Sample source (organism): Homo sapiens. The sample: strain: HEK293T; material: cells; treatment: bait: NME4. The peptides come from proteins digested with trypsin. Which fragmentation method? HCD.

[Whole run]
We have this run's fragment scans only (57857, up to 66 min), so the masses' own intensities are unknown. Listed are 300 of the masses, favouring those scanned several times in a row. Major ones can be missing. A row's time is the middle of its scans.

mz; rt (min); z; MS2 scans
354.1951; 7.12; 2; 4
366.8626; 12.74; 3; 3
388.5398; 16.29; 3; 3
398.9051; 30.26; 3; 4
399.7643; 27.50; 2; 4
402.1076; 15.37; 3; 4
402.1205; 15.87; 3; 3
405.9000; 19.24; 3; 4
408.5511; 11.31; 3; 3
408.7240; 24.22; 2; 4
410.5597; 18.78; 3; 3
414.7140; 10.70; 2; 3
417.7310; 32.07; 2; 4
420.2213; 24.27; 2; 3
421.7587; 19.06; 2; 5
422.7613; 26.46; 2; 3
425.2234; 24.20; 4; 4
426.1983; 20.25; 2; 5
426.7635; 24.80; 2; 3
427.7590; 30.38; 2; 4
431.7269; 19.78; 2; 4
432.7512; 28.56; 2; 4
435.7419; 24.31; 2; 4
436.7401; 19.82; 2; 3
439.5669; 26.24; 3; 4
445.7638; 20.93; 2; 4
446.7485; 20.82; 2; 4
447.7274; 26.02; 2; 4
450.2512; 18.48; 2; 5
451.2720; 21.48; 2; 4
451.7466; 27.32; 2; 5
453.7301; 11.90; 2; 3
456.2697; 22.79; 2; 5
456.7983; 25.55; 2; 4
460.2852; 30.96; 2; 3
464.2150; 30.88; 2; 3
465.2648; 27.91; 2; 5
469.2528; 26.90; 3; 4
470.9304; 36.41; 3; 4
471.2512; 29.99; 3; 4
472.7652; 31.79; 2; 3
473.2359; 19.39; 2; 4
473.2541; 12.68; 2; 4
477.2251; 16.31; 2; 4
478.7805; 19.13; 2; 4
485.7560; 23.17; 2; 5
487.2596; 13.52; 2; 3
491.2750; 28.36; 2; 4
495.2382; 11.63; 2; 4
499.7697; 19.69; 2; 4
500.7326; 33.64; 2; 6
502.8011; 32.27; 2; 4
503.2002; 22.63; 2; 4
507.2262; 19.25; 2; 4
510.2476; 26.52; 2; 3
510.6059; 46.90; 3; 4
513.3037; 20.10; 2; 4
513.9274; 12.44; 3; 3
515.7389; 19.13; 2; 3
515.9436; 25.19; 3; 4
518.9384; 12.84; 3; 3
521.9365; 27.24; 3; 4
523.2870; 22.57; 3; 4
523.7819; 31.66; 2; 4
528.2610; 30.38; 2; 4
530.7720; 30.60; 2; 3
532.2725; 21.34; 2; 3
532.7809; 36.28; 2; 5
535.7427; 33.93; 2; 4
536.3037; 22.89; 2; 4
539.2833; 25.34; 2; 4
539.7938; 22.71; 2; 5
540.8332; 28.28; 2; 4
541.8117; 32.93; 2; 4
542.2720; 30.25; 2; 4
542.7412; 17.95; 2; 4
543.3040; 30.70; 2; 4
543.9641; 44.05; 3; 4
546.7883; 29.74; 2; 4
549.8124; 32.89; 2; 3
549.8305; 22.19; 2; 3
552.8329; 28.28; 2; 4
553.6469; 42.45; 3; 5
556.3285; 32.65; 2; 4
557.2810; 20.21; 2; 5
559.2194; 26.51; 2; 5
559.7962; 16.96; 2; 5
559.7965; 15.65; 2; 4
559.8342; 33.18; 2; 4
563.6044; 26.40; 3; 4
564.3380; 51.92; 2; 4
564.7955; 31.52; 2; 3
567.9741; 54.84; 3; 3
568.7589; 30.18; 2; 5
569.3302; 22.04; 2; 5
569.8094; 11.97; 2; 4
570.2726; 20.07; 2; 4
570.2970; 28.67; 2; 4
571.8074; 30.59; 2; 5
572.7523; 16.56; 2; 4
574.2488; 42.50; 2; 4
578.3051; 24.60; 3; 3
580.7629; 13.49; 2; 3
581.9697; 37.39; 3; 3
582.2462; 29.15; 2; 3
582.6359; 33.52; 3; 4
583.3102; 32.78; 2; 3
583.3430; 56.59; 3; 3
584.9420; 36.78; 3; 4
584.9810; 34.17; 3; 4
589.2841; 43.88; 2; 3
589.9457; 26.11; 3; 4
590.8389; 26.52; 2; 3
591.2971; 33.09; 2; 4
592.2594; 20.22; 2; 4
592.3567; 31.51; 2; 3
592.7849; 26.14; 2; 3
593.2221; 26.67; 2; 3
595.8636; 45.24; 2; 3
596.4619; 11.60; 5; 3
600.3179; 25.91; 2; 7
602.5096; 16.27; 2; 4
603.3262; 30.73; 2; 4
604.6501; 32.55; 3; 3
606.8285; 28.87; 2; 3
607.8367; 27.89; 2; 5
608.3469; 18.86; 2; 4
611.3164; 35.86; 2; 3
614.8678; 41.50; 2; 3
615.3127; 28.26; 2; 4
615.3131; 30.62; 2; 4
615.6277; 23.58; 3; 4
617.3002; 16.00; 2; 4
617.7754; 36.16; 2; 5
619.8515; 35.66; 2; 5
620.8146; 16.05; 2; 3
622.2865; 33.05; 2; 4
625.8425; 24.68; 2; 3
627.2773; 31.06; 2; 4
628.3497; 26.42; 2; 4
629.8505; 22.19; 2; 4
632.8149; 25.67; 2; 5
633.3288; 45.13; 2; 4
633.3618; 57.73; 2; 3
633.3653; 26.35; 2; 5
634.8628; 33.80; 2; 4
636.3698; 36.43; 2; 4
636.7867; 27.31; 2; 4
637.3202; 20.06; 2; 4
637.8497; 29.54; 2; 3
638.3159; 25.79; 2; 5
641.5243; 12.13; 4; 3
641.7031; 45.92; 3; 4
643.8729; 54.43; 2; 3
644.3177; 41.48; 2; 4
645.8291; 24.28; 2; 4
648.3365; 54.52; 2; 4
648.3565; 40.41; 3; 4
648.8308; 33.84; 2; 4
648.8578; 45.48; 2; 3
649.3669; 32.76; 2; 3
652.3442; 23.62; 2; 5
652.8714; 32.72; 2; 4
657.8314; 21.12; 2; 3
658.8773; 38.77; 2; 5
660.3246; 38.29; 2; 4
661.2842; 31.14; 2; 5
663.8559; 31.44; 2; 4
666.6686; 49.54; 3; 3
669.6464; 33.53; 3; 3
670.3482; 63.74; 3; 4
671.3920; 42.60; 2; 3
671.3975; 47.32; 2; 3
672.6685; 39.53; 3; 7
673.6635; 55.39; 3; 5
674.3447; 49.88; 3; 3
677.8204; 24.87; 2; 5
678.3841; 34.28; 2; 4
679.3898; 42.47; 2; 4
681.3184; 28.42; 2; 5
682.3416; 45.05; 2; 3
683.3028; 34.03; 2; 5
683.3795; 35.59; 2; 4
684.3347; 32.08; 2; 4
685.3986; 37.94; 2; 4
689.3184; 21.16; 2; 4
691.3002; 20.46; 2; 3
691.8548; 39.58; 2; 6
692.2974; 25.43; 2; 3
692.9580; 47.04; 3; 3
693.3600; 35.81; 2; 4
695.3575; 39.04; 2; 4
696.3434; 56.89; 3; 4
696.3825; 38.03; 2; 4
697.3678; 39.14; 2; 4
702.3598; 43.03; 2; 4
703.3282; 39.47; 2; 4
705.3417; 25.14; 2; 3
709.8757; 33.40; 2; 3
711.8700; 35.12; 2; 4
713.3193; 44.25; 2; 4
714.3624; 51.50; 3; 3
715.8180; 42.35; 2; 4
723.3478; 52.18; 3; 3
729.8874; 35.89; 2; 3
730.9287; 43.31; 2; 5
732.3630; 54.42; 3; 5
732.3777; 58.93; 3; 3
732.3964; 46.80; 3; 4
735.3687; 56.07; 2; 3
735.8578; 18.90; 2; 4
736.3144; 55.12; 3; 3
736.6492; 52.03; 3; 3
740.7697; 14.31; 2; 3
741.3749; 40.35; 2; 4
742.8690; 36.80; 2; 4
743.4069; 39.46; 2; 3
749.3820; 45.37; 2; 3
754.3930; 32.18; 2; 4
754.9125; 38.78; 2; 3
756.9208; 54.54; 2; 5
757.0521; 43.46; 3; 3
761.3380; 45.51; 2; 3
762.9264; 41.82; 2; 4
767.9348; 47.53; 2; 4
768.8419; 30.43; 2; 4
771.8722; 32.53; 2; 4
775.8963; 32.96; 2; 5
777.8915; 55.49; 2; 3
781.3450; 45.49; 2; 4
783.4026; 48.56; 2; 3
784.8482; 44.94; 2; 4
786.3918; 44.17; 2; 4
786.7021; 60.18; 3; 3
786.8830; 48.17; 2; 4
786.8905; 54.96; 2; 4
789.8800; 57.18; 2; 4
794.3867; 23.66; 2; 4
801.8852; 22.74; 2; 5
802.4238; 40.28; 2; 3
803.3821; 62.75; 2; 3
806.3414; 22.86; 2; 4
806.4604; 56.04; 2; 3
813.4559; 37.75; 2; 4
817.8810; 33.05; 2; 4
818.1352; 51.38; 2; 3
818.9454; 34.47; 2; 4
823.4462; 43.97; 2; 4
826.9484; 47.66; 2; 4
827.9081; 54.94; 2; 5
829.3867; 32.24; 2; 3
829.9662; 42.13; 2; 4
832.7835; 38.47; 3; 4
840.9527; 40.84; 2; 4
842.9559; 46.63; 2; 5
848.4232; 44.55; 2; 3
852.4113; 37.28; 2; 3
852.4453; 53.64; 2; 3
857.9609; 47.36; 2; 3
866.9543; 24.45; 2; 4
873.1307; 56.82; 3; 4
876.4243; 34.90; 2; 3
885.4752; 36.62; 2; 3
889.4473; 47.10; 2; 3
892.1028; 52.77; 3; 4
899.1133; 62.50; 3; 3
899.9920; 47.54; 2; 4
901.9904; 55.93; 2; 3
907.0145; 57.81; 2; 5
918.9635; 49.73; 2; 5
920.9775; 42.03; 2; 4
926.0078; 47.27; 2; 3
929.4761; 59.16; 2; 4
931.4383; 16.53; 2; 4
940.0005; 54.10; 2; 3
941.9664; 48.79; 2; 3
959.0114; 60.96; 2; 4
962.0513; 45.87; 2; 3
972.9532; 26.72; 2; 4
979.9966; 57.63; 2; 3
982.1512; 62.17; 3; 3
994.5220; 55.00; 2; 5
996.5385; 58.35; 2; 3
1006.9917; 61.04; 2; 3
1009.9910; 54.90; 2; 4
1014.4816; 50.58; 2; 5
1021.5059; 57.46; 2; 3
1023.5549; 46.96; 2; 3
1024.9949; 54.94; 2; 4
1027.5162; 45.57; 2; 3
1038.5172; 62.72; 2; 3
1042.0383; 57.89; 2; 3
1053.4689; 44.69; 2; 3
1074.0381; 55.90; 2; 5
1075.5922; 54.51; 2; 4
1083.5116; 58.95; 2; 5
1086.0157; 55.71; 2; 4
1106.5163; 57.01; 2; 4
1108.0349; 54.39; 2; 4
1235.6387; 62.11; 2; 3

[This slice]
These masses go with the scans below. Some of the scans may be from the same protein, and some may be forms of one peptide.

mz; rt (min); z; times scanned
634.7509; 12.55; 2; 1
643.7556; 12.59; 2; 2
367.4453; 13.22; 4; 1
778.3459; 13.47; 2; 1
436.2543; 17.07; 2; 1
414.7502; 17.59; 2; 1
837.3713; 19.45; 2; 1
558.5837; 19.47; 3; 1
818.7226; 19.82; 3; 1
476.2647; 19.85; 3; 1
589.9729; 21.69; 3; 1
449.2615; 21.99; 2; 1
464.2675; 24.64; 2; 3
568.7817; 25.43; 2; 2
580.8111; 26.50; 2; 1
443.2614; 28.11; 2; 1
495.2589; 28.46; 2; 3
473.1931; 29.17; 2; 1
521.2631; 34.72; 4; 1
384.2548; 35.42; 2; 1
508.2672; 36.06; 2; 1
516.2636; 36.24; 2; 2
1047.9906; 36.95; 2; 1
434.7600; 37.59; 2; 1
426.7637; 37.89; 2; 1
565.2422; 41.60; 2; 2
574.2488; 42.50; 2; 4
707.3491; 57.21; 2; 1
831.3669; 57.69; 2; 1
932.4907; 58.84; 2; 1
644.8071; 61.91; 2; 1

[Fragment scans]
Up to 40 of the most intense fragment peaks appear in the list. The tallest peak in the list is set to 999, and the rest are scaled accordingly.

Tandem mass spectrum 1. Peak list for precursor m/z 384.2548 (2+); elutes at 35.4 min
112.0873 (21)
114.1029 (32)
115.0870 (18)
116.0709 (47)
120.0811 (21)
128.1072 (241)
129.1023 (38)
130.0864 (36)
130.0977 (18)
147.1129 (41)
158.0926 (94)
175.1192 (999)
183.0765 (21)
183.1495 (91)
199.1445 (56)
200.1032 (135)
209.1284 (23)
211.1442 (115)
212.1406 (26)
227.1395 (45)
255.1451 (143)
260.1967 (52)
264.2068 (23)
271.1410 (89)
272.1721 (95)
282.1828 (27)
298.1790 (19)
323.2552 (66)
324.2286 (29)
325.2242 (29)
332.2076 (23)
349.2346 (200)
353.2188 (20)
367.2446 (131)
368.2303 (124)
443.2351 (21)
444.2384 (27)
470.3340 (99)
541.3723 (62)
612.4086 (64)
Peaks accounted for: {"147.1129": "y1", "260.1967": "y2", "470.3340": "y4", "541.3723": "y5", "612.4086": "y6", "227.1395": "b2", "298.1790": "b3", "129.1023": "y1-18", "130.0864": "y1-17", "209.1284": "b2-18", "128.1072": "a1", "199.1445": "a2", "282.1828": "APL internal", "324.2286": "PLL internal", "353.2188": "AAPL internal"}
Call: (ac)-LAAPLLK
Certainty: fairly confident
Other contenders: none

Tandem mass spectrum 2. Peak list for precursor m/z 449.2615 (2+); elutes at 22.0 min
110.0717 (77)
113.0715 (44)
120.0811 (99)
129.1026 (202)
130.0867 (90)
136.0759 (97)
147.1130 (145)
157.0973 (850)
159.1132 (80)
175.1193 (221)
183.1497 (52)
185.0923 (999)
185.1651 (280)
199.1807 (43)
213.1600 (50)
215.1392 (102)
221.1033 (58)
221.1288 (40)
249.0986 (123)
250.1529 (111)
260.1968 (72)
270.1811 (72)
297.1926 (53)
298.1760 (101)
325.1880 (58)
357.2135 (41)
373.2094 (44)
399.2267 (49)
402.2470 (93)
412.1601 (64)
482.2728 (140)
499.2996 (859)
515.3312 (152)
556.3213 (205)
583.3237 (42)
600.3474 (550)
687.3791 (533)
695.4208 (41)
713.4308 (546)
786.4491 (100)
Peaks accounted for: {"175.1193": "y1", "402.2470": "y4", "499.2996": "y5", "250.1529": "y5^2+", "600.3474": "y6", "713.4308": "y7", "185.0923": "b2", "298.1760": "b3", "399.2267": "b4", "482.2728": "y5-17", "583.3237": "y6-17", "695.4208": "y7-18", "157.0973": "a2", "270.1811": "a3", "215.1392": "IT internal", "325.1880": "PGGL internal"}
Call: (+26)-SAITPGGLR
Certainty: leaning
Other contenders: none

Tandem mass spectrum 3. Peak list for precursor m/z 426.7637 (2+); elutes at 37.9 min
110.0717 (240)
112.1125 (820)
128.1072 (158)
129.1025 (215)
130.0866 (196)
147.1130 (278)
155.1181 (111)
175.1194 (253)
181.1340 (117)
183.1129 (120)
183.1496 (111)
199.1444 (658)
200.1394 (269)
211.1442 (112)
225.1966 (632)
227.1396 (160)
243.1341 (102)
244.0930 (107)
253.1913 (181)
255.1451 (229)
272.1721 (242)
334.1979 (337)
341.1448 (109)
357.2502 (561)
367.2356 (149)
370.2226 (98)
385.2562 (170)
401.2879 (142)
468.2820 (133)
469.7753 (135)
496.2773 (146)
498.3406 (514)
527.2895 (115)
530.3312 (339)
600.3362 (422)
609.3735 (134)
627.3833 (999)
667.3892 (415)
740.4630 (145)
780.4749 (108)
Peaks accounted for: {"147.1130": "y1", "357.2502": "y3", "600.3362": "y5", "253.1913": "b2", "367.2356": "b3", "496.2773": "b4", "129.1025": "y1-18", "130.0866": "y1-17", "468.2820": "y4-18", "112.1125": "a1", "225.1966": "a2", "341.1448": "NEP internal"}
Call: (+26)-ILNEPLK
Certainty: fairly confident
Other contenders: none

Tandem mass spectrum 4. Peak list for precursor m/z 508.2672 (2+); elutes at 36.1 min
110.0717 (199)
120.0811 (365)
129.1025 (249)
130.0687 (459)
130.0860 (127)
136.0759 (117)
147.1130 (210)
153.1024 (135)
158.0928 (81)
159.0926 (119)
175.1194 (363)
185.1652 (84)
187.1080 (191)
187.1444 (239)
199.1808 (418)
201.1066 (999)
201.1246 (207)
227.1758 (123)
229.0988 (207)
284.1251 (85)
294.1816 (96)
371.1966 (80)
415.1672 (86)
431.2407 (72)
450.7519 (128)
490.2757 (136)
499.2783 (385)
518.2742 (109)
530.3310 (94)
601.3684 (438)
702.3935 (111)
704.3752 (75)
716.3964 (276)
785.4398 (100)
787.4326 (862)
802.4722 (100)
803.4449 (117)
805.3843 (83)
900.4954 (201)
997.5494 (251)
Peaks accounted for: {"175.1194": "y1", "530.3310": "y4", "601.3684": "y5", "716.3964": "y6", "787.4326": "y7", "229.0988": "b2", "415.1672": "b4", "158.0928": "y1-17", "201.1066": "a2", "371.1966": "ADAL internal"}
Call: (+26)-AMADALLER
Certainty: leaning
Other contenders: none

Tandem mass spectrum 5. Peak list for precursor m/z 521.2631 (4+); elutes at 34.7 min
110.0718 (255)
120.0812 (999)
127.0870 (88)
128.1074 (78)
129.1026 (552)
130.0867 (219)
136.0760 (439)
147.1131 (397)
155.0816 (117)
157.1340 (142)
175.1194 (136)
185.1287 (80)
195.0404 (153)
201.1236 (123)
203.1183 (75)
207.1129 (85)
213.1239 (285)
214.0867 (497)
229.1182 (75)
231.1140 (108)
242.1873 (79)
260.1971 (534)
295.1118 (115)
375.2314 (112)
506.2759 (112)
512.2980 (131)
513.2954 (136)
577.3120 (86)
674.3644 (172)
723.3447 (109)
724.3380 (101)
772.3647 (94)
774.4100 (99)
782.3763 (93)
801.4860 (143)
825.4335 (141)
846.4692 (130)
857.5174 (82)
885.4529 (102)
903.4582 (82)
Peaks accounted for: {"147.1131": "y1", "260.1971": "y2", "774.4100": "y6", "903.4582": "y7", "295.1118": "b2", "723.3447": "b12^2+", "129.1026": "y1-18", "130.0867": "y1-17", "242.1873": "y2-18", "885.4529": "y7-18", "231.1140": "b2-64", "201.1236": "DL-28 internal", "229.1182": "DL internal", "110.0718": "imm H", "120.0812": "imm F", "136.0760": "imm Y"}
Call: FM(ox)QASEDLLKEHYVDLK
Certainty: fairly confident
Other contenders: none

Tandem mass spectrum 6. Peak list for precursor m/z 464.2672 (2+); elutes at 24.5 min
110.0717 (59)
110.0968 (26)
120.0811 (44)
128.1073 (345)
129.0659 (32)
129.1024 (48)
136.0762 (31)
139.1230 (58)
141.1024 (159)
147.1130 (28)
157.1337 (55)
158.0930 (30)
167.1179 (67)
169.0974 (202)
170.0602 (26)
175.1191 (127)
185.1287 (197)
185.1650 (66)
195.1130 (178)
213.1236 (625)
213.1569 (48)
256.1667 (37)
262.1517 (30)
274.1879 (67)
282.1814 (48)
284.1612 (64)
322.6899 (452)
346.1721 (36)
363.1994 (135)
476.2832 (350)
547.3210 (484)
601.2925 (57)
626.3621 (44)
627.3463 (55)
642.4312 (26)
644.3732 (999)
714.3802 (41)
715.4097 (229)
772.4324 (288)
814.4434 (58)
Peaks accounted for: {"175.1191": "y1", "262.1517": "y2", "363.1994": "y3", "476.2832": "y4", "547.3210": "y5", "644.3732": "y6", "322.6899": "y6^2+", "715.4097": "y7", "772.4324": "y8", "213.1236": "b2", "284.1612": "b3", "158.0930": "y1-17", "346.1721": "y3-17", "626.3621": "y6-18", "627.3463": "y6-17", "195.1130": "b2-18", "128.1073": "a1", "185.1287": "a2", "256.1667": "a3", "129.0659": "GA internal", "141.1024": "AP-28 internal", "169.0974": "AP internal", "282.1814": "PAL internal"}
Call: (ac)-LGAPALTSR
Certainty: fairly confident
Other contenders: none

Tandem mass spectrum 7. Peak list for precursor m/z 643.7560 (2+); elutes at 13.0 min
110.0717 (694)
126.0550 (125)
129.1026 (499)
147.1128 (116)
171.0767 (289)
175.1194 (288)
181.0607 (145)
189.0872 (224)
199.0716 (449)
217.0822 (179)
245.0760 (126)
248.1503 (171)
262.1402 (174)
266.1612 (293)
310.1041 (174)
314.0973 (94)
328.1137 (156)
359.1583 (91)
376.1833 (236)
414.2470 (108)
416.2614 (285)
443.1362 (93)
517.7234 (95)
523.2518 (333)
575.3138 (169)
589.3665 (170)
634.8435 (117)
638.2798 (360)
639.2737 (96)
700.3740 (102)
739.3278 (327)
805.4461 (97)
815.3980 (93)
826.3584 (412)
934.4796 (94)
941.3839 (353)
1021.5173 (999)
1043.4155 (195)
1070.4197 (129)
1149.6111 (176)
Peaks accounted for: {"147.1128": "y1", "262.1402": "y2", "376.1833": "y3", "523.2518": "y4", "638.2798": "y5", "739.3278": "y6", "826.3584": "y7", "941.3839": "y8", "1070.4197": "y9", "217.0822": "b2", "129.1026": "y1-18", "359.1583": "y3-17", "199.0716": "b2-18", "328.1137": "b3-18", "189.0872": "a2"}
Call: ESEDSTDFNDK
Certainty: confident
Other contenders: none

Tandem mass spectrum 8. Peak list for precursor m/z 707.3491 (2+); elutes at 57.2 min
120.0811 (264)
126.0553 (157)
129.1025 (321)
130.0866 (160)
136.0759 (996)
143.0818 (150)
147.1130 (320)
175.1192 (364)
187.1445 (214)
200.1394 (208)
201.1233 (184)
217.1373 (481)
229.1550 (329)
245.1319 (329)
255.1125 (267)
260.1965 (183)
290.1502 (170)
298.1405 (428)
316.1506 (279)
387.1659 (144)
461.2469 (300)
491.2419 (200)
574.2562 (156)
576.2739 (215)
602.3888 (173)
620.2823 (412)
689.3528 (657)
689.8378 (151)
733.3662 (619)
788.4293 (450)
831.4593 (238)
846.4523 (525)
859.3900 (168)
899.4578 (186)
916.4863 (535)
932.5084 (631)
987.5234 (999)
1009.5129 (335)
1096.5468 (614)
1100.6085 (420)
Peaks accounted for: {"175.1192": "y1", "491.2419": "y4", "620.2823": "y5", "733.3662": "y6", "846.4523": "y7", "1009.5129": "y8", "1096.5468": "y9", "387.1659": "b3-18", "143.0818": "a1", "290.1502": "a2", "120.0811": "imm F", "136.0759": "imm Y"}
Call: (ac)-QFSYLIENMAR
Certainty: leaning
Other contenders: none

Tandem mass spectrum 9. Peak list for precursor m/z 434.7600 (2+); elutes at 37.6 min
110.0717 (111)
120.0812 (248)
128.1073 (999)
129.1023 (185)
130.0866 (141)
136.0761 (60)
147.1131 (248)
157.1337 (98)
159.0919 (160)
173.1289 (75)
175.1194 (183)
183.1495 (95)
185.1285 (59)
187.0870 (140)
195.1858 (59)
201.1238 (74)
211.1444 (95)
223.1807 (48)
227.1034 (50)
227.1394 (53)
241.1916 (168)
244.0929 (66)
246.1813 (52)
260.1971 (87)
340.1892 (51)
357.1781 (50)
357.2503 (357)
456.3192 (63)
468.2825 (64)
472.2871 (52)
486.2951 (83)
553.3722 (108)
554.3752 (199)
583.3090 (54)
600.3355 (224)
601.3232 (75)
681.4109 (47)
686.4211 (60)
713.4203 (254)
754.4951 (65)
Against scan 3, this peptide measures about 15.99 Da heavier. Recurring here: scan 3's y1, y3 and y5.
Peaks accounted for: {"147.1131": "y1", "260.1971": "y2", "357.2503": "y3", "486.2951": "y4", "600.3355": "y5", "713.4203": "y6", "129.1023": "y1-18", "130.0866": "y1-17", "468.2825": "y4-18", "583.3090": "y5-17", "128.1073": "a1", "241.1916": "a2", "183.1495": "PL-28 internal", "211.1444": "PL internal", "227.1034": "EP internal", "244.0929": "NE internal", "340.1892": "EPL internal", "357.1781": "LNE internal"}
Call: (ac)-ILNEPLK
Certainty: fairly confident
Other contenders: none

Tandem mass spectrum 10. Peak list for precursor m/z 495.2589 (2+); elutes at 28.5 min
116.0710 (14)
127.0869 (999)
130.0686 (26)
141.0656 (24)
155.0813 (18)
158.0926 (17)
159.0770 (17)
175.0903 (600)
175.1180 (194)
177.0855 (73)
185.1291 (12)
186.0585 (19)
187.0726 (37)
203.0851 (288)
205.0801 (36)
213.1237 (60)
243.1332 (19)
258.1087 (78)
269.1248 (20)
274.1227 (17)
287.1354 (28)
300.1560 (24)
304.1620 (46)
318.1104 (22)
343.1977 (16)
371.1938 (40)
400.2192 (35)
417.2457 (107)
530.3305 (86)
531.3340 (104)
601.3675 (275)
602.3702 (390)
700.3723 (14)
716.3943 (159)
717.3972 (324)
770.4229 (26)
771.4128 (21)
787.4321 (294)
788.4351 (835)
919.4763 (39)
Peaks accounted for: {"175.1180": "y1", "304.1620": "y2", "417.2457": "y3", "530.3305": "y4", "601.3675": "y5", "716.3943": "y6", "787.4321": "y7", "203.0851": "b2", "274.1227": "b3", "158.0926": "y1-17", "287.1354": "y2-17", "400.2192": "y3-17", "175.0903": "a2", "258.1087": "ADA internal", "300.1560": "DAL internal", "318.1104": "MAD internal", "371.1938": "ADAL internal"}
Call: AMADALLER
Certainty: confident
Other contenders: none

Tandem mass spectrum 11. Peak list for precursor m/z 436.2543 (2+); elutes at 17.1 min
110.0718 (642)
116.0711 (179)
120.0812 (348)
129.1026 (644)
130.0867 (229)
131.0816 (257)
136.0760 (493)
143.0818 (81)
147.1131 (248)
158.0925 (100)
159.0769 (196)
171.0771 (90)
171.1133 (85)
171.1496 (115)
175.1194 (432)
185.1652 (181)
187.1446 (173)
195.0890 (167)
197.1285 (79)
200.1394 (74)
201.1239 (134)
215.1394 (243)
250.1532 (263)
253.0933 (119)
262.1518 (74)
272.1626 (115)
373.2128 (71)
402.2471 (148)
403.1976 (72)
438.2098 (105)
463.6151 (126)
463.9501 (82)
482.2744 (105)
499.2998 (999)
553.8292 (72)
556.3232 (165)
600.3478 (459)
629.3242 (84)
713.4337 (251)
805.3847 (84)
Peaks accounted for: {"175.1194": "y1", "402.2471": "y4", "499.2998": "y5", "250.1532": "y5^2+", "600.3478": "y6", "713.4337": "y7", "159.0769": "b2", "272.1626": "b3", "373.2128": "b4", "158.0925": "y1-17", "482.2744": "y5-17", "131.0816": "a2"}
Call: SAITPGGLR
Certainty: confident
Other contenders: none

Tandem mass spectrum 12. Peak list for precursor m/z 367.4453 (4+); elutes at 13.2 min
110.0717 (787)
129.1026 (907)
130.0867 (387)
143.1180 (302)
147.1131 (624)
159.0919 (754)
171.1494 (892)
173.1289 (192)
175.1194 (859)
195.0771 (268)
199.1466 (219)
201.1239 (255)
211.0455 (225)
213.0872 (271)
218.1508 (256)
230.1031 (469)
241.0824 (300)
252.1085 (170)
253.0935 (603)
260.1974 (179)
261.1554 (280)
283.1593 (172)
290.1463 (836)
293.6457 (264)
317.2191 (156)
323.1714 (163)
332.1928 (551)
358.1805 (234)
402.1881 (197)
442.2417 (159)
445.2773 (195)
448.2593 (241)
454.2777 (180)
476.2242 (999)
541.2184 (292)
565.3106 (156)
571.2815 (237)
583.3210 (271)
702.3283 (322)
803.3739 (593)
Peaks accounted for: -
Call: unknown

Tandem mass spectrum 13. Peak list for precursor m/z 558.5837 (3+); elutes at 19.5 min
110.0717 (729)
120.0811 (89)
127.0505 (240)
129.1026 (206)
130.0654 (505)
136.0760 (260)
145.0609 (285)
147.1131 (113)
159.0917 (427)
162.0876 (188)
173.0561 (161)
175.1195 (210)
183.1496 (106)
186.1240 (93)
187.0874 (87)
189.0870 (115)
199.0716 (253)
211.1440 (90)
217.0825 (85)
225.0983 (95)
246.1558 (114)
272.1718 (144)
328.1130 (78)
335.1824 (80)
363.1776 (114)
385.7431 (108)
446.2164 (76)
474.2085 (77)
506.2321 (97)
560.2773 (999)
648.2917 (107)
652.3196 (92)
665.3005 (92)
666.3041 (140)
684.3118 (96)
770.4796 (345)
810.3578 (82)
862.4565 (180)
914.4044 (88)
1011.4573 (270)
Peaks accounted for: {"1011.4573": "y10", "506.2321": "y10^2+", "173.0561": "b2", "914.4044": "b10", "145.0609": "a2", "363.1776": "GPAH internal", "110.0717": "imm H"}
Call: GDQGPAHPPGADMSHSL
Certainty: tentative
Other contenders: none

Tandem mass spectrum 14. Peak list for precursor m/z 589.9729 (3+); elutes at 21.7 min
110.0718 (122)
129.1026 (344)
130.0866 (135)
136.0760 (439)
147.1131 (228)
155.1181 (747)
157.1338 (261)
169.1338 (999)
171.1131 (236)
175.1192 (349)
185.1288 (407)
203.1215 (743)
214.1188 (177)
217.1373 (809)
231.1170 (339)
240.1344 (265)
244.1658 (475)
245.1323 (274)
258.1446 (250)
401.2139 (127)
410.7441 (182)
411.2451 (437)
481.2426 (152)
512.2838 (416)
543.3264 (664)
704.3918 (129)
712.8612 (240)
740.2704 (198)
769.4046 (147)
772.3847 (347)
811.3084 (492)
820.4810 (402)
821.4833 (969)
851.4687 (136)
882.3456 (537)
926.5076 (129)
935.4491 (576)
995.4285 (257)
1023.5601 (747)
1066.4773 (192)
Peaks accounted for: {"175.1192": "y1", "543.3264": "y5", "926.5076": "y9", "1023.5601": "y10", "512.2838": "y10^2+", "712.8612": "y14^2+", "769.4046": "y15^2+", "231.1170": "b2", "203.1215": "a2", "481.2426": "PAD(-h2o)SK internal"}
Call: VMLGETNPAD(-h2o)SKPGTIR
Certainty: doubtful
Other contenders: VMLGETNPADS(-h2o)KPGTIR [doubtful]
The fragments leave the site open.

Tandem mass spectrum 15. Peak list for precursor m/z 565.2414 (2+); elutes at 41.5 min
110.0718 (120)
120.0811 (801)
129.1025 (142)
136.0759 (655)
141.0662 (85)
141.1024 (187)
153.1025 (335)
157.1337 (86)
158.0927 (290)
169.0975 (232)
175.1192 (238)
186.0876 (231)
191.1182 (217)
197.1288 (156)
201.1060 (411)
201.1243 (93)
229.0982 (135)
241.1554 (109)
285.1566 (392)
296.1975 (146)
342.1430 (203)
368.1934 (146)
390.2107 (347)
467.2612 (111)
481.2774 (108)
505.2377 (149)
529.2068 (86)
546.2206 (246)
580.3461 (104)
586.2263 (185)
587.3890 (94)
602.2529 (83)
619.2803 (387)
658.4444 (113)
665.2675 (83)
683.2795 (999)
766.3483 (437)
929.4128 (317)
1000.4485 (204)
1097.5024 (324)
Peaks accounted for: {"529.2068": "y4", "586.2263": "y5", "683.2795": "y6", "342.1430": "y6^2+", "665.2675": "y6-18", "201.1060": "b2-18", "191.1182": "a2", "110.0718": "imm H", "120.0811": "imm F"}
Call: AFPMPGFD(-h2o)EH
Certainty: doubtful
Other contenders: AFPMPGFDE(-h2o)H [doubtful]
The fragments leave the site open.

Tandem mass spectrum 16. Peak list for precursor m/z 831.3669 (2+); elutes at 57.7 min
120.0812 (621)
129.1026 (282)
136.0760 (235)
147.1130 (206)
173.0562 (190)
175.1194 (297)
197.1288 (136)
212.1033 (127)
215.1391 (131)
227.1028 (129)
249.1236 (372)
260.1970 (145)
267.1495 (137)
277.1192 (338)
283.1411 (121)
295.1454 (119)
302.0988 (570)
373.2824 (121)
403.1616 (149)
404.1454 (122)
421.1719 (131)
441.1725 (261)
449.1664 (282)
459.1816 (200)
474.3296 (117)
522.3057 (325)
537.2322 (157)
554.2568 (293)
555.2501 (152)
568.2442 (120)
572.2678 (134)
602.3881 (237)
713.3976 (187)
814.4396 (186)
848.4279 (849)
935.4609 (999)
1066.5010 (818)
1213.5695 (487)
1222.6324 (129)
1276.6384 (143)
Peaks accounted for: {"175.1194": "y1", "522.3057": "y4", "848.4279": "y7", "935.4609": "y8", "1066.5010": "y9", "1213.5695": "y10", "173.0562": "b2", "302.0988": "b3", "449.1664": "b4", "421.1719": "a4", "212.1033": "PN internal", "249.1236": "EF-28 internal", "267.1495": "FF-28 internal", "277.1192": "EF internal", "295.1454": "FF internal", "120.0812": "imm F"}
Call: N(deam)GEFFMSPNDFVTR
Certainty: confident
Other contenders: none

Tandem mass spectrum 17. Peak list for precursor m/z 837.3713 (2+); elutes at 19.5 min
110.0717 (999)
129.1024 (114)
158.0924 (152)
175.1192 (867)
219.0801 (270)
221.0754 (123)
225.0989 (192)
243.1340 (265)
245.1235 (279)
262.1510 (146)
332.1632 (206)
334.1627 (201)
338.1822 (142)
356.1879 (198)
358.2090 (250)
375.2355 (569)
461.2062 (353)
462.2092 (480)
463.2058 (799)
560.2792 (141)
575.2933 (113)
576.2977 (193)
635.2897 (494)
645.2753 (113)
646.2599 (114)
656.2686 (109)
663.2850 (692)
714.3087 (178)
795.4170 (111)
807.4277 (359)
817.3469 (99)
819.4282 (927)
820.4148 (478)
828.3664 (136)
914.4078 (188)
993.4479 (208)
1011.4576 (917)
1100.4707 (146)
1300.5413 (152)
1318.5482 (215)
Peaks accounted for: {"356.1879": "y3", "817.3469": "y8", "1011.4576": "y10", "663.2850": "b7", "914.4078": "b10", "1100.4707": "b12", "1318.5482": "b14", "338.1822": "y3-18", "993.4479": "y10-18", "645.2753": "b7-18", "646.2599": "b7-17", "1300.5413": "b14-18", "635.2897": "a7", "828.3664": "precursor-18^2+", "110.0717": "imm H"}
Call: GDQGPAHPPGADMSHSL
Certainty: fairly confident
Other contenders: none

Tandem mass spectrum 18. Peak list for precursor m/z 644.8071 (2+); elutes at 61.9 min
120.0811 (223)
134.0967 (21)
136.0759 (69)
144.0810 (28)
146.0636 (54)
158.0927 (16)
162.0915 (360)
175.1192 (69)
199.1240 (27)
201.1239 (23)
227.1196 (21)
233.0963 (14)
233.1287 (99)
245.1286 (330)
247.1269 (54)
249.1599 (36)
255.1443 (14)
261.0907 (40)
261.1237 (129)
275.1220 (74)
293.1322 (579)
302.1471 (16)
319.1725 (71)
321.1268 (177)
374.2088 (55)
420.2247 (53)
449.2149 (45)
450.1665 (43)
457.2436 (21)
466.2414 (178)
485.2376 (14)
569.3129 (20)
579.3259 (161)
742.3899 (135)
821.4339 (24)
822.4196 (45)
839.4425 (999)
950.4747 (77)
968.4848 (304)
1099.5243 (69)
Peaks accounted for: {"175.1192": "y1", "319.1725": "y3", "466.2414": "y4", "579.3259": "y5", "742.3899": "y6", "839.4425": "y7", "420.2247": "y7^2+", "968.4848": "y8", "1099.5243": "y9", "321.1268": "b2", "450.1665": "b3", "158.0927": "y1-17", "302.1471": "y3-17", "449.2149": "y4-17", "821.4339": "y7-18", "822.4196": "y7-17", "950.4747": "y8-18", "162.0915": "a1", "293.1322": "a2", "233.0963": "ME-28 internal", "233.1287": "PY-28 internal", "261.0907": "ME internal", "261.1237": "PY internal", "374.2088": "PYI internal", "120.0811": "imm F", "136.0759": "imm Y"}
Call: (ac)-FMEPYIFGSR
Certainty: fairly confident
Other contenders: none

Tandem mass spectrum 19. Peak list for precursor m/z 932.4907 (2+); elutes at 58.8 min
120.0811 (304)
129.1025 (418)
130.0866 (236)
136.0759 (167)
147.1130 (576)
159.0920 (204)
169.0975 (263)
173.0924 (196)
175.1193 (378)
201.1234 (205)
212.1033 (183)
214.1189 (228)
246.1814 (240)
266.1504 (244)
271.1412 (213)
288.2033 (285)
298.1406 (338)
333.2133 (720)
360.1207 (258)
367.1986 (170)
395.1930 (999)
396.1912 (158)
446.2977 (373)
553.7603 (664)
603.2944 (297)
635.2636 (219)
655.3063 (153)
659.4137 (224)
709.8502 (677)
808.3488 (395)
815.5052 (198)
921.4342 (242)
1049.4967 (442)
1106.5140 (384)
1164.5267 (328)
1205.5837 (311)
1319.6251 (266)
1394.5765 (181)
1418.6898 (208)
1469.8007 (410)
Peaks accounted for: {"147.1130": "y1", "246.1814": "y2", "333.2133": "y3", "446.2977": "y4", "659.4137": "y6", "815.5052": "y8", "1469.8007": "y14", "266.1504": "b3", "395.1930": "b4", "808.3488": "b8", "921.4342": "b9", "1049.4967": "b10", "1106.5140": "b11", "1205.5837": "b12", "1319.6251": "b13", "1418.6898": "b14", "129.1025": "y1-18", "130.0866": "y1-17", "367.1986": "a4", "169.0975": "PA internal", "201.1234": "IS internal", "212.1033": "PN internal", "214.1189": "VN internal", "271.1412": "GVN internal", "298.1406": "PAE internal", "655.3063": "PNSDLQ internal"}
Call: PPAEPNSDLQGVNVISVK
Certainty: confident
Other contenders: none

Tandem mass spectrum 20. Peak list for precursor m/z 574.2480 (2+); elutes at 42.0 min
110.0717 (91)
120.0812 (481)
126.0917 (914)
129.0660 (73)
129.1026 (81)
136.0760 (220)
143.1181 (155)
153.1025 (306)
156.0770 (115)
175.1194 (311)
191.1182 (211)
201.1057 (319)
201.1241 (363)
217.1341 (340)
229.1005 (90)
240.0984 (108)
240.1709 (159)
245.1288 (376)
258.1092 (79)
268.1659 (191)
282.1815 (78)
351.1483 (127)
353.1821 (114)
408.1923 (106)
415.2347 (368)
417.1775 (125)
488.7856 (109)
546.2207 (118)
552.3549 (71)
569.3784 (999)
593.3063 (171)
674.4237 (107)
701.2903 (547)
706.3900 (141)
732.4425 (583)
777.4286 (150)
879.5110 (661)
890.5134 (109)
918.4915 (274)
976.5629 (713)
Peaks accounted for: {"156.0770": "y1", "701.2903": "y6", "351.1483": "y6^2+", "201.1057": "b2-18", "191.1182": "a2", "110.0717": "imm H", "120.0812": "imm F"}
Call: AFPMPGFDEH
Certainty: tentative
Other contenders: none

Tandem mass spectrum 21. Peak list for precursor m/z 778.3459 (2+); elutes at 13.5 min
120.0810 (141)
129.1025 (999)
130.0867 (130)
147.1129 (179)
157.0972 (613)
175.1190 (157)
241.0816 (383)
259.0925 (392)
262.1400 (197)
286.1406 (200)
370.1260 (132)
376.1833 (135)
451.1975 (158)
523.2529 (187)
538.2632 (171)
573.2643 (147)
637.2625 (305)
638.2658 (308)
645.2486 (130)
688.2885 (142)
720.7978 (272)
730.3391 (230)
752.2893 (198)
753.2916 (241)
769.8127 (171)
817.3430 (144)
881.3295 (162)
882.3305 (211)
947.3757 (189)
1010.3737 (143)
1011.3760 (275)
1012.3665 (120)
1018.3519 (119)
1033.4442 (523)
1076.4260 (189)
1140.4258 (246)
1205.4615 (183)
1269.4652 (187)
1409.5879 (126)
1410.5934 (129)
Compared with scan 7, the neutral mass is about 269.18 Da heavier. Shared peaks include that scan's y1, y2, y3 and y4.
Peaks accounted for: {"147.1129": "y1", "262.1400": "y2", "376.1833": "y3", "523.2529": "y4", "730.3391": "b6", "1033.4442": "b9", "1409.5879": "b12", "129.1025": "y1-18", "130.0867": "y1-17", "1140.4258": "y10-17", "451.1975": "b8-17^2+", "120.0810": "imm F", "1410.5934": "b12 M+1"}
Call: IRESEDSTDFNDK
Certainty: confident
Other contenders: none

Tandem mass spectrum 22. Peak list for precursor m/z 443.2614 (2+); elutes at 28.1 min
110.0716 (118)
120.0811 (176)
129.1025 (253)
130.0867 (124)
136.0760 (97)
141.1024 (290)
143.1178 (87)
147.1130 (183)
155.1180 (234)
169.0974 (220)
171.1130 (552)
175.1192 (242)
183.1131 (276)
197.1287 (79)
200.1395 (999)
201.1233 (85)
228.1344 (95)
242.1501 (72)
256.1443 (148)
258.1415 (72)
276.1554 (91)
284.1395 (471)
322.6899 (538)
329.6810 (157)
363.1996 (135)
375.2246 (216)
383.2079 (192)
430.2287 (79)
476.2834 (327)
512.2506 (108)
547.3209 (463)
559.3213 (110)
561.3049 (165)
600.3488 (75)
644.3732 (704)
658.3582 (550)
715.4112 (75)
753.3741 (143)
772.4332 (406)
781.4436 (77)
Compared with scan 6, this peptide measures about 42.01 Da lighter. Recurring here: scan 6's y1, y3, y4, y5, y6, y6^2+, y7 and y8. Moved by the same mass: that scan's b2 to 171.1130, b3 to 242.1501.
Peaks accounted for: {"175.1192": "y1", "363.1996": "y3", "476.2834": "y4", "547.3209": "y5", "644.3732": "y6", "322.6899": "y6^2+", "715.4112": "y7", "772.4332": "y8", "171.1130": "b2", "242.1501": "b3", "143.1178": "a2"}
Call: LGAPALTSR
Certainty: confident
Other contenders: none

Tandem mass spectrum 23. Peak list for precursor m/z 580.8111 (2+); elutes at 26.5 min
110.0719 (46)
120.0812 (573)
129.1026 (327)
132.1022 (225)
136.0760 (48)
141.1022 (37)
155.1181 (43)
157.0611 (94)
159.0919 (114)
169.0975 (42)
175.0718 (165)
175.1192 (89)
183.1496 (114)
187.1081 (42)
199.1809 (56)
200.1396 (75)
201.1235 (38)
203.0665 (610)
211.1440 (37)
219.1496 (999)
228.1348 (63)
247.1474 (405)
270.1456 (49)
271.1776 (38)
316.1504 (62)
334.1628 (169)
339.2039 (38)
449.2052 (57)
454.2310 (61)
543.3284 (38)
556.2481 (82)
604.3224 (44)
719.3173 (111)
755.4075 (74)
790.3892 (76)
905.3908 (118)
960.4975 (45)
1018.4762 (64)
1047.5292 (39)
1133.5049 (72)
Peaks accounted for: {"175.1192": "y1", "604.3224": "y5", "790.3892": "y7", "960.4975": "y9", "1047.5292": "y10", "201.1235": "b2"}
Call: LSGLADQMVAR
Certainty: fairly confident
Other contenders: none
Looks chimeric with: AKAPIQDIWYHEDR, charge 3, m/z 581.30; its peaks: b2 200.1396, b3 271.1776, y4 556.2481, y6 905.3908, y7 1018.4762, y8 1133.5049

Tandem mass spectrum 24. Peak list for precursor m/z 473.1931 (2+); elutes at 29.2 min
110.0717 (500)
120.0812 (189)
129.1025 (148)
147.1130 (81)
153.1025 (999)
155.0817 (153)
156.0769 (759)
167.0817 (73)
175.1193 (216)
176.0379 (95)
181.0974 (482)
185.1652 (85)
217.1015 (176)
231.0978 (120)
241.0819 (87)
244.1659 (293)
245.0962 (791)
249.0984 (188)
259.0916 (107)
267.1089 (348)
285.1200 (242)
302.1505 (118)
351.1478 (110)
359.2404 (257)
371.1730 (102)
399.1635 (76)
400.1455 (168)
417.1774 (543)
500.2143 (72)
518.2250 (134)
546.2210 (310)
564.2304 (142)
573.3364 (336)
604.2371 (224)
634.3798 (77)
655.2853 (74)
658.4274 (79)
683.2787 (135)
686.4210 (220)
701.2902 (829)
Peaks accounted for: {"156.0769": "y1", "285.1200": "y2", "400.1455": "y3", "604.2371": "y5", "701.2902": "y6", "351.1478": "y6^2+", "245.0962": "b2", "267.1089": "y2-18", "683.2787": "y6-18", "181.0974": "b2-64", "217.1015": "a2", "155.0817": "PG internal", "302.1505": "PGF internal", "417.1774": "PGFD internal", "546.2210": "PGFDE internal", "110.0717": "imm H", "120.0812": "imm F"}
Call: PM(ox)PGFDEH
Certainty: confident
Other contenders: none

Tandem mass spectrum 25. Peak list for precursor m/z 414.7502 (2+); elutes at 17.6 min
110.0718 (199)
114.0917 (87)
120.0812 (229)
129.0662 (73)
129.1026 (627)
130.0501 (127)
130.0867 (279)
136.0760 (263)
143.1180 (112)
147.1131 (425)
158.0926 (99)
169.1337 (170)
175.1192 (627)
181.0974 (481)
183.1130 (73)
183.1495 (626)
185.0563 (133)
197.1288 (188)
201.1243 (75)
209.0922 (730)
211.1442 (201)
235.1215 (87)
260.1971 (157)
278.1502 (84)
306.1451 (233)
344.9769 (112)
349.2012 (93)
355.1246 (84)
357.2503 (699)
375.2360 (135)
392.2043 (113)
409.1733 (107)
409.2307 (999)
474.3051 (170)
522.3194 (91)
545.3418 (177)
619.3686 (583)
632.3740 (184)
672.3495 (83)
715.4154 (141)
Peaks accounted for: {"175.1192": "y1", "375.2360": "y3", "474.3051": "y4", "545.3418": "y5", "632.3740": "y6", "197.1288": "b2", "158.0926": "y1-17", "169.1337": "a2"}
Call: (+26)-LGSAVVTR
Certainty: doubtful
Other contenders: none

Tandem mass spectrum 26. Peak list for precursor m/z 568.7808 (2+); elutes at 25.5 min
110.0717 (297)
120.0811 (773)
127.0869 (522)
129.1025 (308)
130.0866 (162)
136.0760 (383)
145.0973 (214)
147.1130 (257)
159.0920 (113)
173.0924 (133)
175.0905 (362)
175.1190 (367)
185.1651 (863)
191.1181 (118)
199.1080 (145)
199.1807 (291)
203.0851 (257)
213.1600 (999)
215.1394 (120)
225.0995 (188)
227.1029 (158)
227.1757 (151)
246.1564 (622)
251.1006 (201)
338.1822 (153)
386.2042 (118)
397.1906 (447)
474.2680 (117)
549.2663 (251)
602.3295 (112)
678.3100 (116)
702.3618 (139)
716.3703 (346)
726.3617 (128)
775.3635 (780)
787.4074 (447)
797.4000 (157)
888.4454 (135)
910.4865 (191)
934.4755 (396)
Peaks accounted for: {"175.1190": "y1", "246.1564": "y2", "474.2680": "y4", "602.3295": "y5", "716.3703": "y6", "787.4074": "y7", "934.4755": "y8", "203.0851": "b2", "175.0905": "a2", "120.0811": "imm F"}
Call: AMFANQLDAR
Certainty: confident
Other contenders: none

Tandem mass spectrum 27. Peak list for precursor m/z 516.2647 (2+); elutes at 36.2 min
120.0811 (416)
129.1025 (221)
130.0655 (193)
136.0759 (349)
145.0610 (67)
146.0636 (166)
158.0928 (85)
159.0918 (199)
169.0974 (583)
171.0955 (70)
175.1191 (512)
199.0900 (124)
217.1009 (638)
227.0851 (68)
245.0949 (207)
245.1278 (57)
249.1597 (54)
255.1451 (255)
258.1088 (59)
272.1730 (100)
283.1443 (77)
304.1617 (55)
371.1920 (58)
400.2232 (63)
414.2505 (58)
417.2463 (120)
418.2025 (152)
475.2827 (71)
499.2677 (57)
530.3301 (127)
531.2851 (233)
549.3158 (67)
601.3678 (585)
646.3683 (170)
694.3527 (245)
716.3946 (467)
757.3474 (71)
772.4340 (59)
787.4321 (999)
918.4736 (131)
Against scan 10, the neutral mass is about 42.01 Da heavier. Shared peaks include that scan's y1, y2, y3, y4, y5, y6 and y7. Moved by the same mass: scan 10's b2 to 245.0949.
Peaks accounted for: {"175.1191": "y1", "304.1617": "y2", "417.2463": "y3", "530.3301": "y4", "601.3678": "y5", "716.3946": "y6", "787.4321": "y7", "918.4736": "y8", "245.0949": "b2", "158.0928": "y1-17", "400.2232": "y3-17", "227.0851": "b2-18", "217.1009": "a2", "258.1088": "ADA internal", "371.1920": "ADAL internal"}
Call: (ac)-AMADALLER
Certainty: fairly confident
Other contenders: none

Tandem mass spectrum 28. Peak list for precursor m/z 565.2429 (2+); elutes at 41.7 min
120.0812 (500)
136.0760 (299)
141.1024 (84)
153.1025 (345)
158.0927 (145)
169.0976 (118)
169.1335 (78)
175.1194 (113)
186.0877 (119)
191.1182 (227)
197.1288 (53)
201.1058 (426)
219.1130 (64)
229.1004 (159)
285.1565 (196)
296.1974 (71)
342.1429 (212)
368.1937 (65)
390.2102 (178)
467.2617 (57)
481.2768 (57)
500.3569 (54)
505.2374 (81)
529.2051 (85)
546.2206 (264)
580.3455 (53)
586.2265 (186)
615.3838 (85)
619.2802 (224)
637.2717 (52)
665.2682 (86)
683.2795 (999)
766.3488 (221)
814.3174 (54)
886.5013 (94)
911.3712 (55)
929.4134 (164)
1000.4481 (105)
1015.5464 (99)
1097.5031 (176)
Peaks accounted for: {"529.2051": "y4", "586.2265": "y5", "683.2795": "y6", "342.1429": "y6^2+", "814.3174": "y7", "911.3712": "y8", "219.1130": "b2", "665.2682": "y6-18", "191.1182": "a2", "201.1058": "PM-28 internal", "229.1004": "PM internal", "120.0812": "imm F"}
Call: AFPMPGFD(-h2o)EH
Certainty: leaning
Other contenders: AFPMPGFDE(-h2o)H [doubtful]
The fragments leave the site open.

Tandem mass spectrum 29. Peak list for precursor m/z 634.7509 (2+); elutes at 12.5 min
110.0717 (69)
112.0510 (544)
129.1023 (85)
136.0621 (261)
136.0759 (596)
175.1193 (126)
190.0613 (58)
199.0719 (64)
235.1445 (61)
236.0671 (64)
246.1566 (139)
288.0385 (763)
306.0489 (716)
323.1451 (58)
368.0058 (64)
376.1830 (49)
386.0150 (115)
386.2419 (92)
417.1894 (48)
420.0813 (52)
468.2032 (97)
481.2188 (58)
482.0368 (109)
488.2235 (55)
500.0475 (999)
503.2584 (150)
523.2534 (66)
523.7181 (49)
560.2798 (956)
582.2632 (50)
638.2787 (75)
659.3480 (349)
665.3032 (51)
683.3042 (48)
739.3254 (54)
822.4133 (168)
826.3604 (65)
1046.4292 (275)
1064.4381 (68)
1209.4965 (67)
Peaks accounted for: {"376.1830": "y3", "523.2534": "y4", "638.2787": "y5", "739.3254": "y6", "826.3604": "y7", "129.1023": "y1-18", "199.0719": "b2-18"}
Call: ESED(-h2o)STDFNDK
Certainty: doubtful
Other contenders: ES(-h2o)EDSTDFNDK [doubtful]; ESE(-h2o)DSTDFNDK [doubtful]; E(-h2o)SEDSTDFNDK [doubtful]
The fragments leave the site open.

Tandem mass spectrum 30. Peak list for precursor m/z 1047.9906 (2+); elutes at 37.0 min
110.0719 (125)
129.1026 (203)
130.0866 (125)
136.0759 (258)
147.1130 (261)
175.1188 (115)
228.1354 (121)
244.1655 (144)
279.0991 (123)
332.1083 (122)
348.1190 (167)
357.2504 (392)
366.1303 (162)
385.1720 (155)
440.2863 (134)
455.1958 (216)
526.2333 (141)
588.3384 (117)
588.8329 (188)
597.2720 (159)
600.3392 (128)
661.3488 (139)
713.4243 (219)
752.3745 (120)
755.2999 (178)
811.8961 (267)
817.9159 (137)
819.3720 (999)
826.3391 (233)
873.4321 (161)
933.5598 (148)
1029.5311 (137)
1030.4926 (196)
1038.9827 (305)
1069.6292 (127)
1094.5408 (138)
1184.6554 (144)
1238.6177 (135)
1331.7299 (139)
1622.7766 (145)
Against scan 7, this peptide measures about 808.47 Da heavier. The peaks in common include scan 7's y1. Shifted by that mass: scan 7's y3 to 1184.6554 (y10 here), y4 to 1331.7299 (y11 here).
Peaks accounted for: {"147.1130": "y1", "357.2504": "y3", "600.3392": "y5", "713.4243": "y6", "1069.6292": "y9", "1184.6554": "y10", "1331.7299": "y11", "817.9159": "y14^2+", "129.1026": "y1-18", "130.0866": "y1-17", "1038.9827": "precursor-18^2+", "332.1083": "SED internal"}
Call: ESEDSTDFN(deam)DKILNEPLK
Certainty: fairly confident
Other contenders: none

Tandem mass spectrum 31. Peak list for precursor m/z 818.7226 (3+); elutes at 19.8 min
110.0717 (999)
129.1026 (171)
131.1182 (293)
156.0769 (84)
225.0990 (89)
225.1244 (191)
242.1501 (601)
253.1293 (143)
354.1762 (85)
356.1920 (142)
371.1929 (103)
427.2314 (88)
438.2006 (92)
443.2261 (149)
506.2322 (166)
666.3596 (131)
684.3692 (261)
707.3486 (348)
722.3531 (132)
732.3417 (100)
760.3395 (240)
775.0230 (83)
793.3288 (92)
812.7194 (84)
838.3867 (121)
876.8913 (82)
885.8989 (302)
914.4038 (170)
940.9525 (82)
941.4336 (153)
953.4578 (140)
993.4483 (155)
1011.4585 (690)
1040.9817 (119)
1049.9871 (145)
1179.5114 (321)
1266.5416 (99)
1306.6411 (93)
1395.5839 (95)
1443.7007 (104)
Relative to scan 17, the neutral mass is about 780.42 Da heavier. The peaks in common include scan 17's y3 and y10. Moved by the same mass: that scan's b7 to 1443.7007 (b14 here).
Peaks accounted for: {"356.1920": "y3", "443.2261": "y4", "914.4038": "y9", "1011.4585": "y10", "506.2322": "y10^2+", "885.8989": "y18^2+", "242.1501": "b2", "427.2314": "b4", "684.3692": "b6", "1306.6411": "b13", "1443.7007": "b14", "722.3531": "b14^2+", "940.9525": "b19^2+", "1049.9871": "b21^2+", "993.4483": "y10-18", "876.8913": "y18-18^2+", "225.1244": "b2-17", "666.3596": "b6-18", "1040.9817": "b21-18^2+", "812.7194": "precursor-18^3+", "225.0990": "SH internal", "354.1762": "QGPA internal", "438.2006": "PPGAD internal", "110.0717": "imm H"}
Call: LQGQKEPGDQGPAHPPGADMSHSL
Certainty: fairly confident
Other contenders: none

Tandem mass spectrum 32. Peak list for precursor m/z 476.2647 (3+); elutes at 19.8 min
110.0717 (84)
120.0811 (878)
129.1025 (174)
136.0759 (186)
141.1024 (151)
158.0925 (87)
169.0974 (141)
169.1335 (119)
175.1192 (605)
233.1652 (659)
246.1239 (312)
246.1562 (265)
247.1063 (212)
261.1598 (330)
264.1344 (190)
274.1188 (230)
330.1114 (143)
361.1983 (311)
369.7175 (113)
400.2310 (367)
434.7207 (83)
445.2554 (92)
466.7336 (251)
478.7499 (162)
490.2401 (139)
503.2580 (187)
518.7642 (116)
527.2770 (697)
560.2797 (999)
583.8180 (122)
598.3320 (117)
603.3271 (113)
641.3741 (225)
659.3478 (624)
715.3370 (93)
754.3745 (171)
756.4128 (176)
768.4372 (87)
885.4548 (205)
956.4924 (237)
Peaks accounted for: {"175.1192": "y1", "400.2310": "y3", "756.4128": "y6", "885.4548": "y7", "956.4924": "y8", "478.7499": "y8^2+", "527.2770": "y9^2+", "583.8180": "y10^2+", "261.1598": "b2", "158.0925": "y1-17", "434.7207": "y7-17^2+", "518.7642": "y9-17^2+", "233.1652": "a2", "141.1024": "PA-28 internal", "169.0974": "PA internal", "120.0811": "imm F"}
Call: FLLPAENNKPQR
Certainty: confident
Other contenders: none

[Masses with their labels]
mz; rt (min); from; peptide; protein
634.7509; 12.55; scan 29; ESED(-h2o)STDFNDK (only a guess); MRPS2, if the peptide is right
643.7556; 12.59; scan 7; ESEDSTDFNDK; MRPS2
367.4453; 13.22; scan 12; unknown; -
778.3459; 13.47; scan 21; IRESEDSTDFNDK; MRPS2
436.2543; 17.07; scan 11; SAITPGGLR; SHMT2
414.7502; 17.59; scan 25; (+26)-LGSAVVTR (only a guess); ALDH18A1, if the peptide is right
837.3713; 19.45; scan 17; GDQGPAHPPGADMSHSL; MRPS2
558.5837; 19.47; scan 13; GDQGPAHPPGADMSHSL (uncertain); MRPS2, if the peptide is right
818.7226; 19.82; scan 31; LQGQKEPGDQGPAHPPGADMSHSL; MRPS2
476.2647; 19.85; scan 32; FLLPAENNKPQR; RPUSD3
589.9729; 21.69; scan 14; VMLGETNPAD(-h2o)SKPGTIR (only a guess); NME1 (or a close relative), if the peptide is right
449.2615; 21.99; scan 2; (+26)-SAITPGGLR (uncertain); SHMT2, if the peptide is right
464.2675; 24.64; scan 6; (ac)-LGAPALTSR; SHMT2
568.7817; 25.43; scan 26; AMFANQLDAR; FANCI
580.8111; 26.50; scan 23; LSGLADQMVAR; CD2BP2
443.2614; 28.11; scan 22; LGAPALTSR; SHMT2
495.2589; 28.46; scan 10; AMADALLER; SHMT2
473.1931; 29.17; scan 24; PM(ox)PGFDEH; SHMT2
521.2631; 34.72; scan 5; FM(ox)QASEDLLKEHYVDLK; NME1 (or a close relative)
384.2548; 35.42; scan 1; (ac)-LAAPLLK; ALDH18A1
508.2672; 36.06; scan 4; (+26)-AMADALLER (uncertain); SHMT2, if the peptide is right
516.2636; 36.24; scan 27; (ac)-AMADALLER; SHMT2
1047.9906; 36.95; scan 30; ESEDSTDFN(deam)DKILNEPLK; MRPS2
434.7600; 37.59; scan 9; (ac)-ILNEPLK; MRPS2
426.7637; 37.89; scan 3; (+26)-ILNEPLK; MRPS2
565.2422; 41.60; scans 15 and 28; AFPMPGFD(-h2o)EH (site uncertain); SHMT2
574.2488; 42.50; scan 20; AFPMPGFDEH (uncertain); SHMT2, if the peptide is right
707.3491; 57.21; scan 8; (ac)-QFSYLIENMAR (uncertain); MRPS2, if the peptide is right
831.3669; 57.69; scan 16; N(deam)GEFFMSPNDFVTR; SLC25A13
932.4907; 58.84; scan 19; PPAEPNSDLQGVNVISVK; ALDH18A1
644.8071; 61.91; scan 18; (ac)-FMEPYIFGSR; MRPS2

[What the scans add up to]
- Scans 1 and 19: 2 peptides of Delta-1-pyrroline-5-carboxylate synthase (ALDH18A1, P54886). These scans cover residues 227-244 and 418-424 of its 795 residues. Scan 25 may belong here too.
- Scans 3, 7, 9, 17, 18, 21, 30 and 31: 7 peptides of Small ribosomal subunit protein uS2m (MRPS2, Q9Y399). These scans cover residues 49-68, 101-110 and 273-296 of its 296 residues. Scans 8, 13 and 29 may belong here too.
- Scans 6, 10, 11, 22, 24, 27 and 28: 5 peptides of Serine hydroxymethyltransferase, mitochondrial (SHMT2, P34897). These scans cover residues 360-368, 417-434 and 495-504 of its 504 residues. Scans 2, 4, 15 and 20 may belong here too.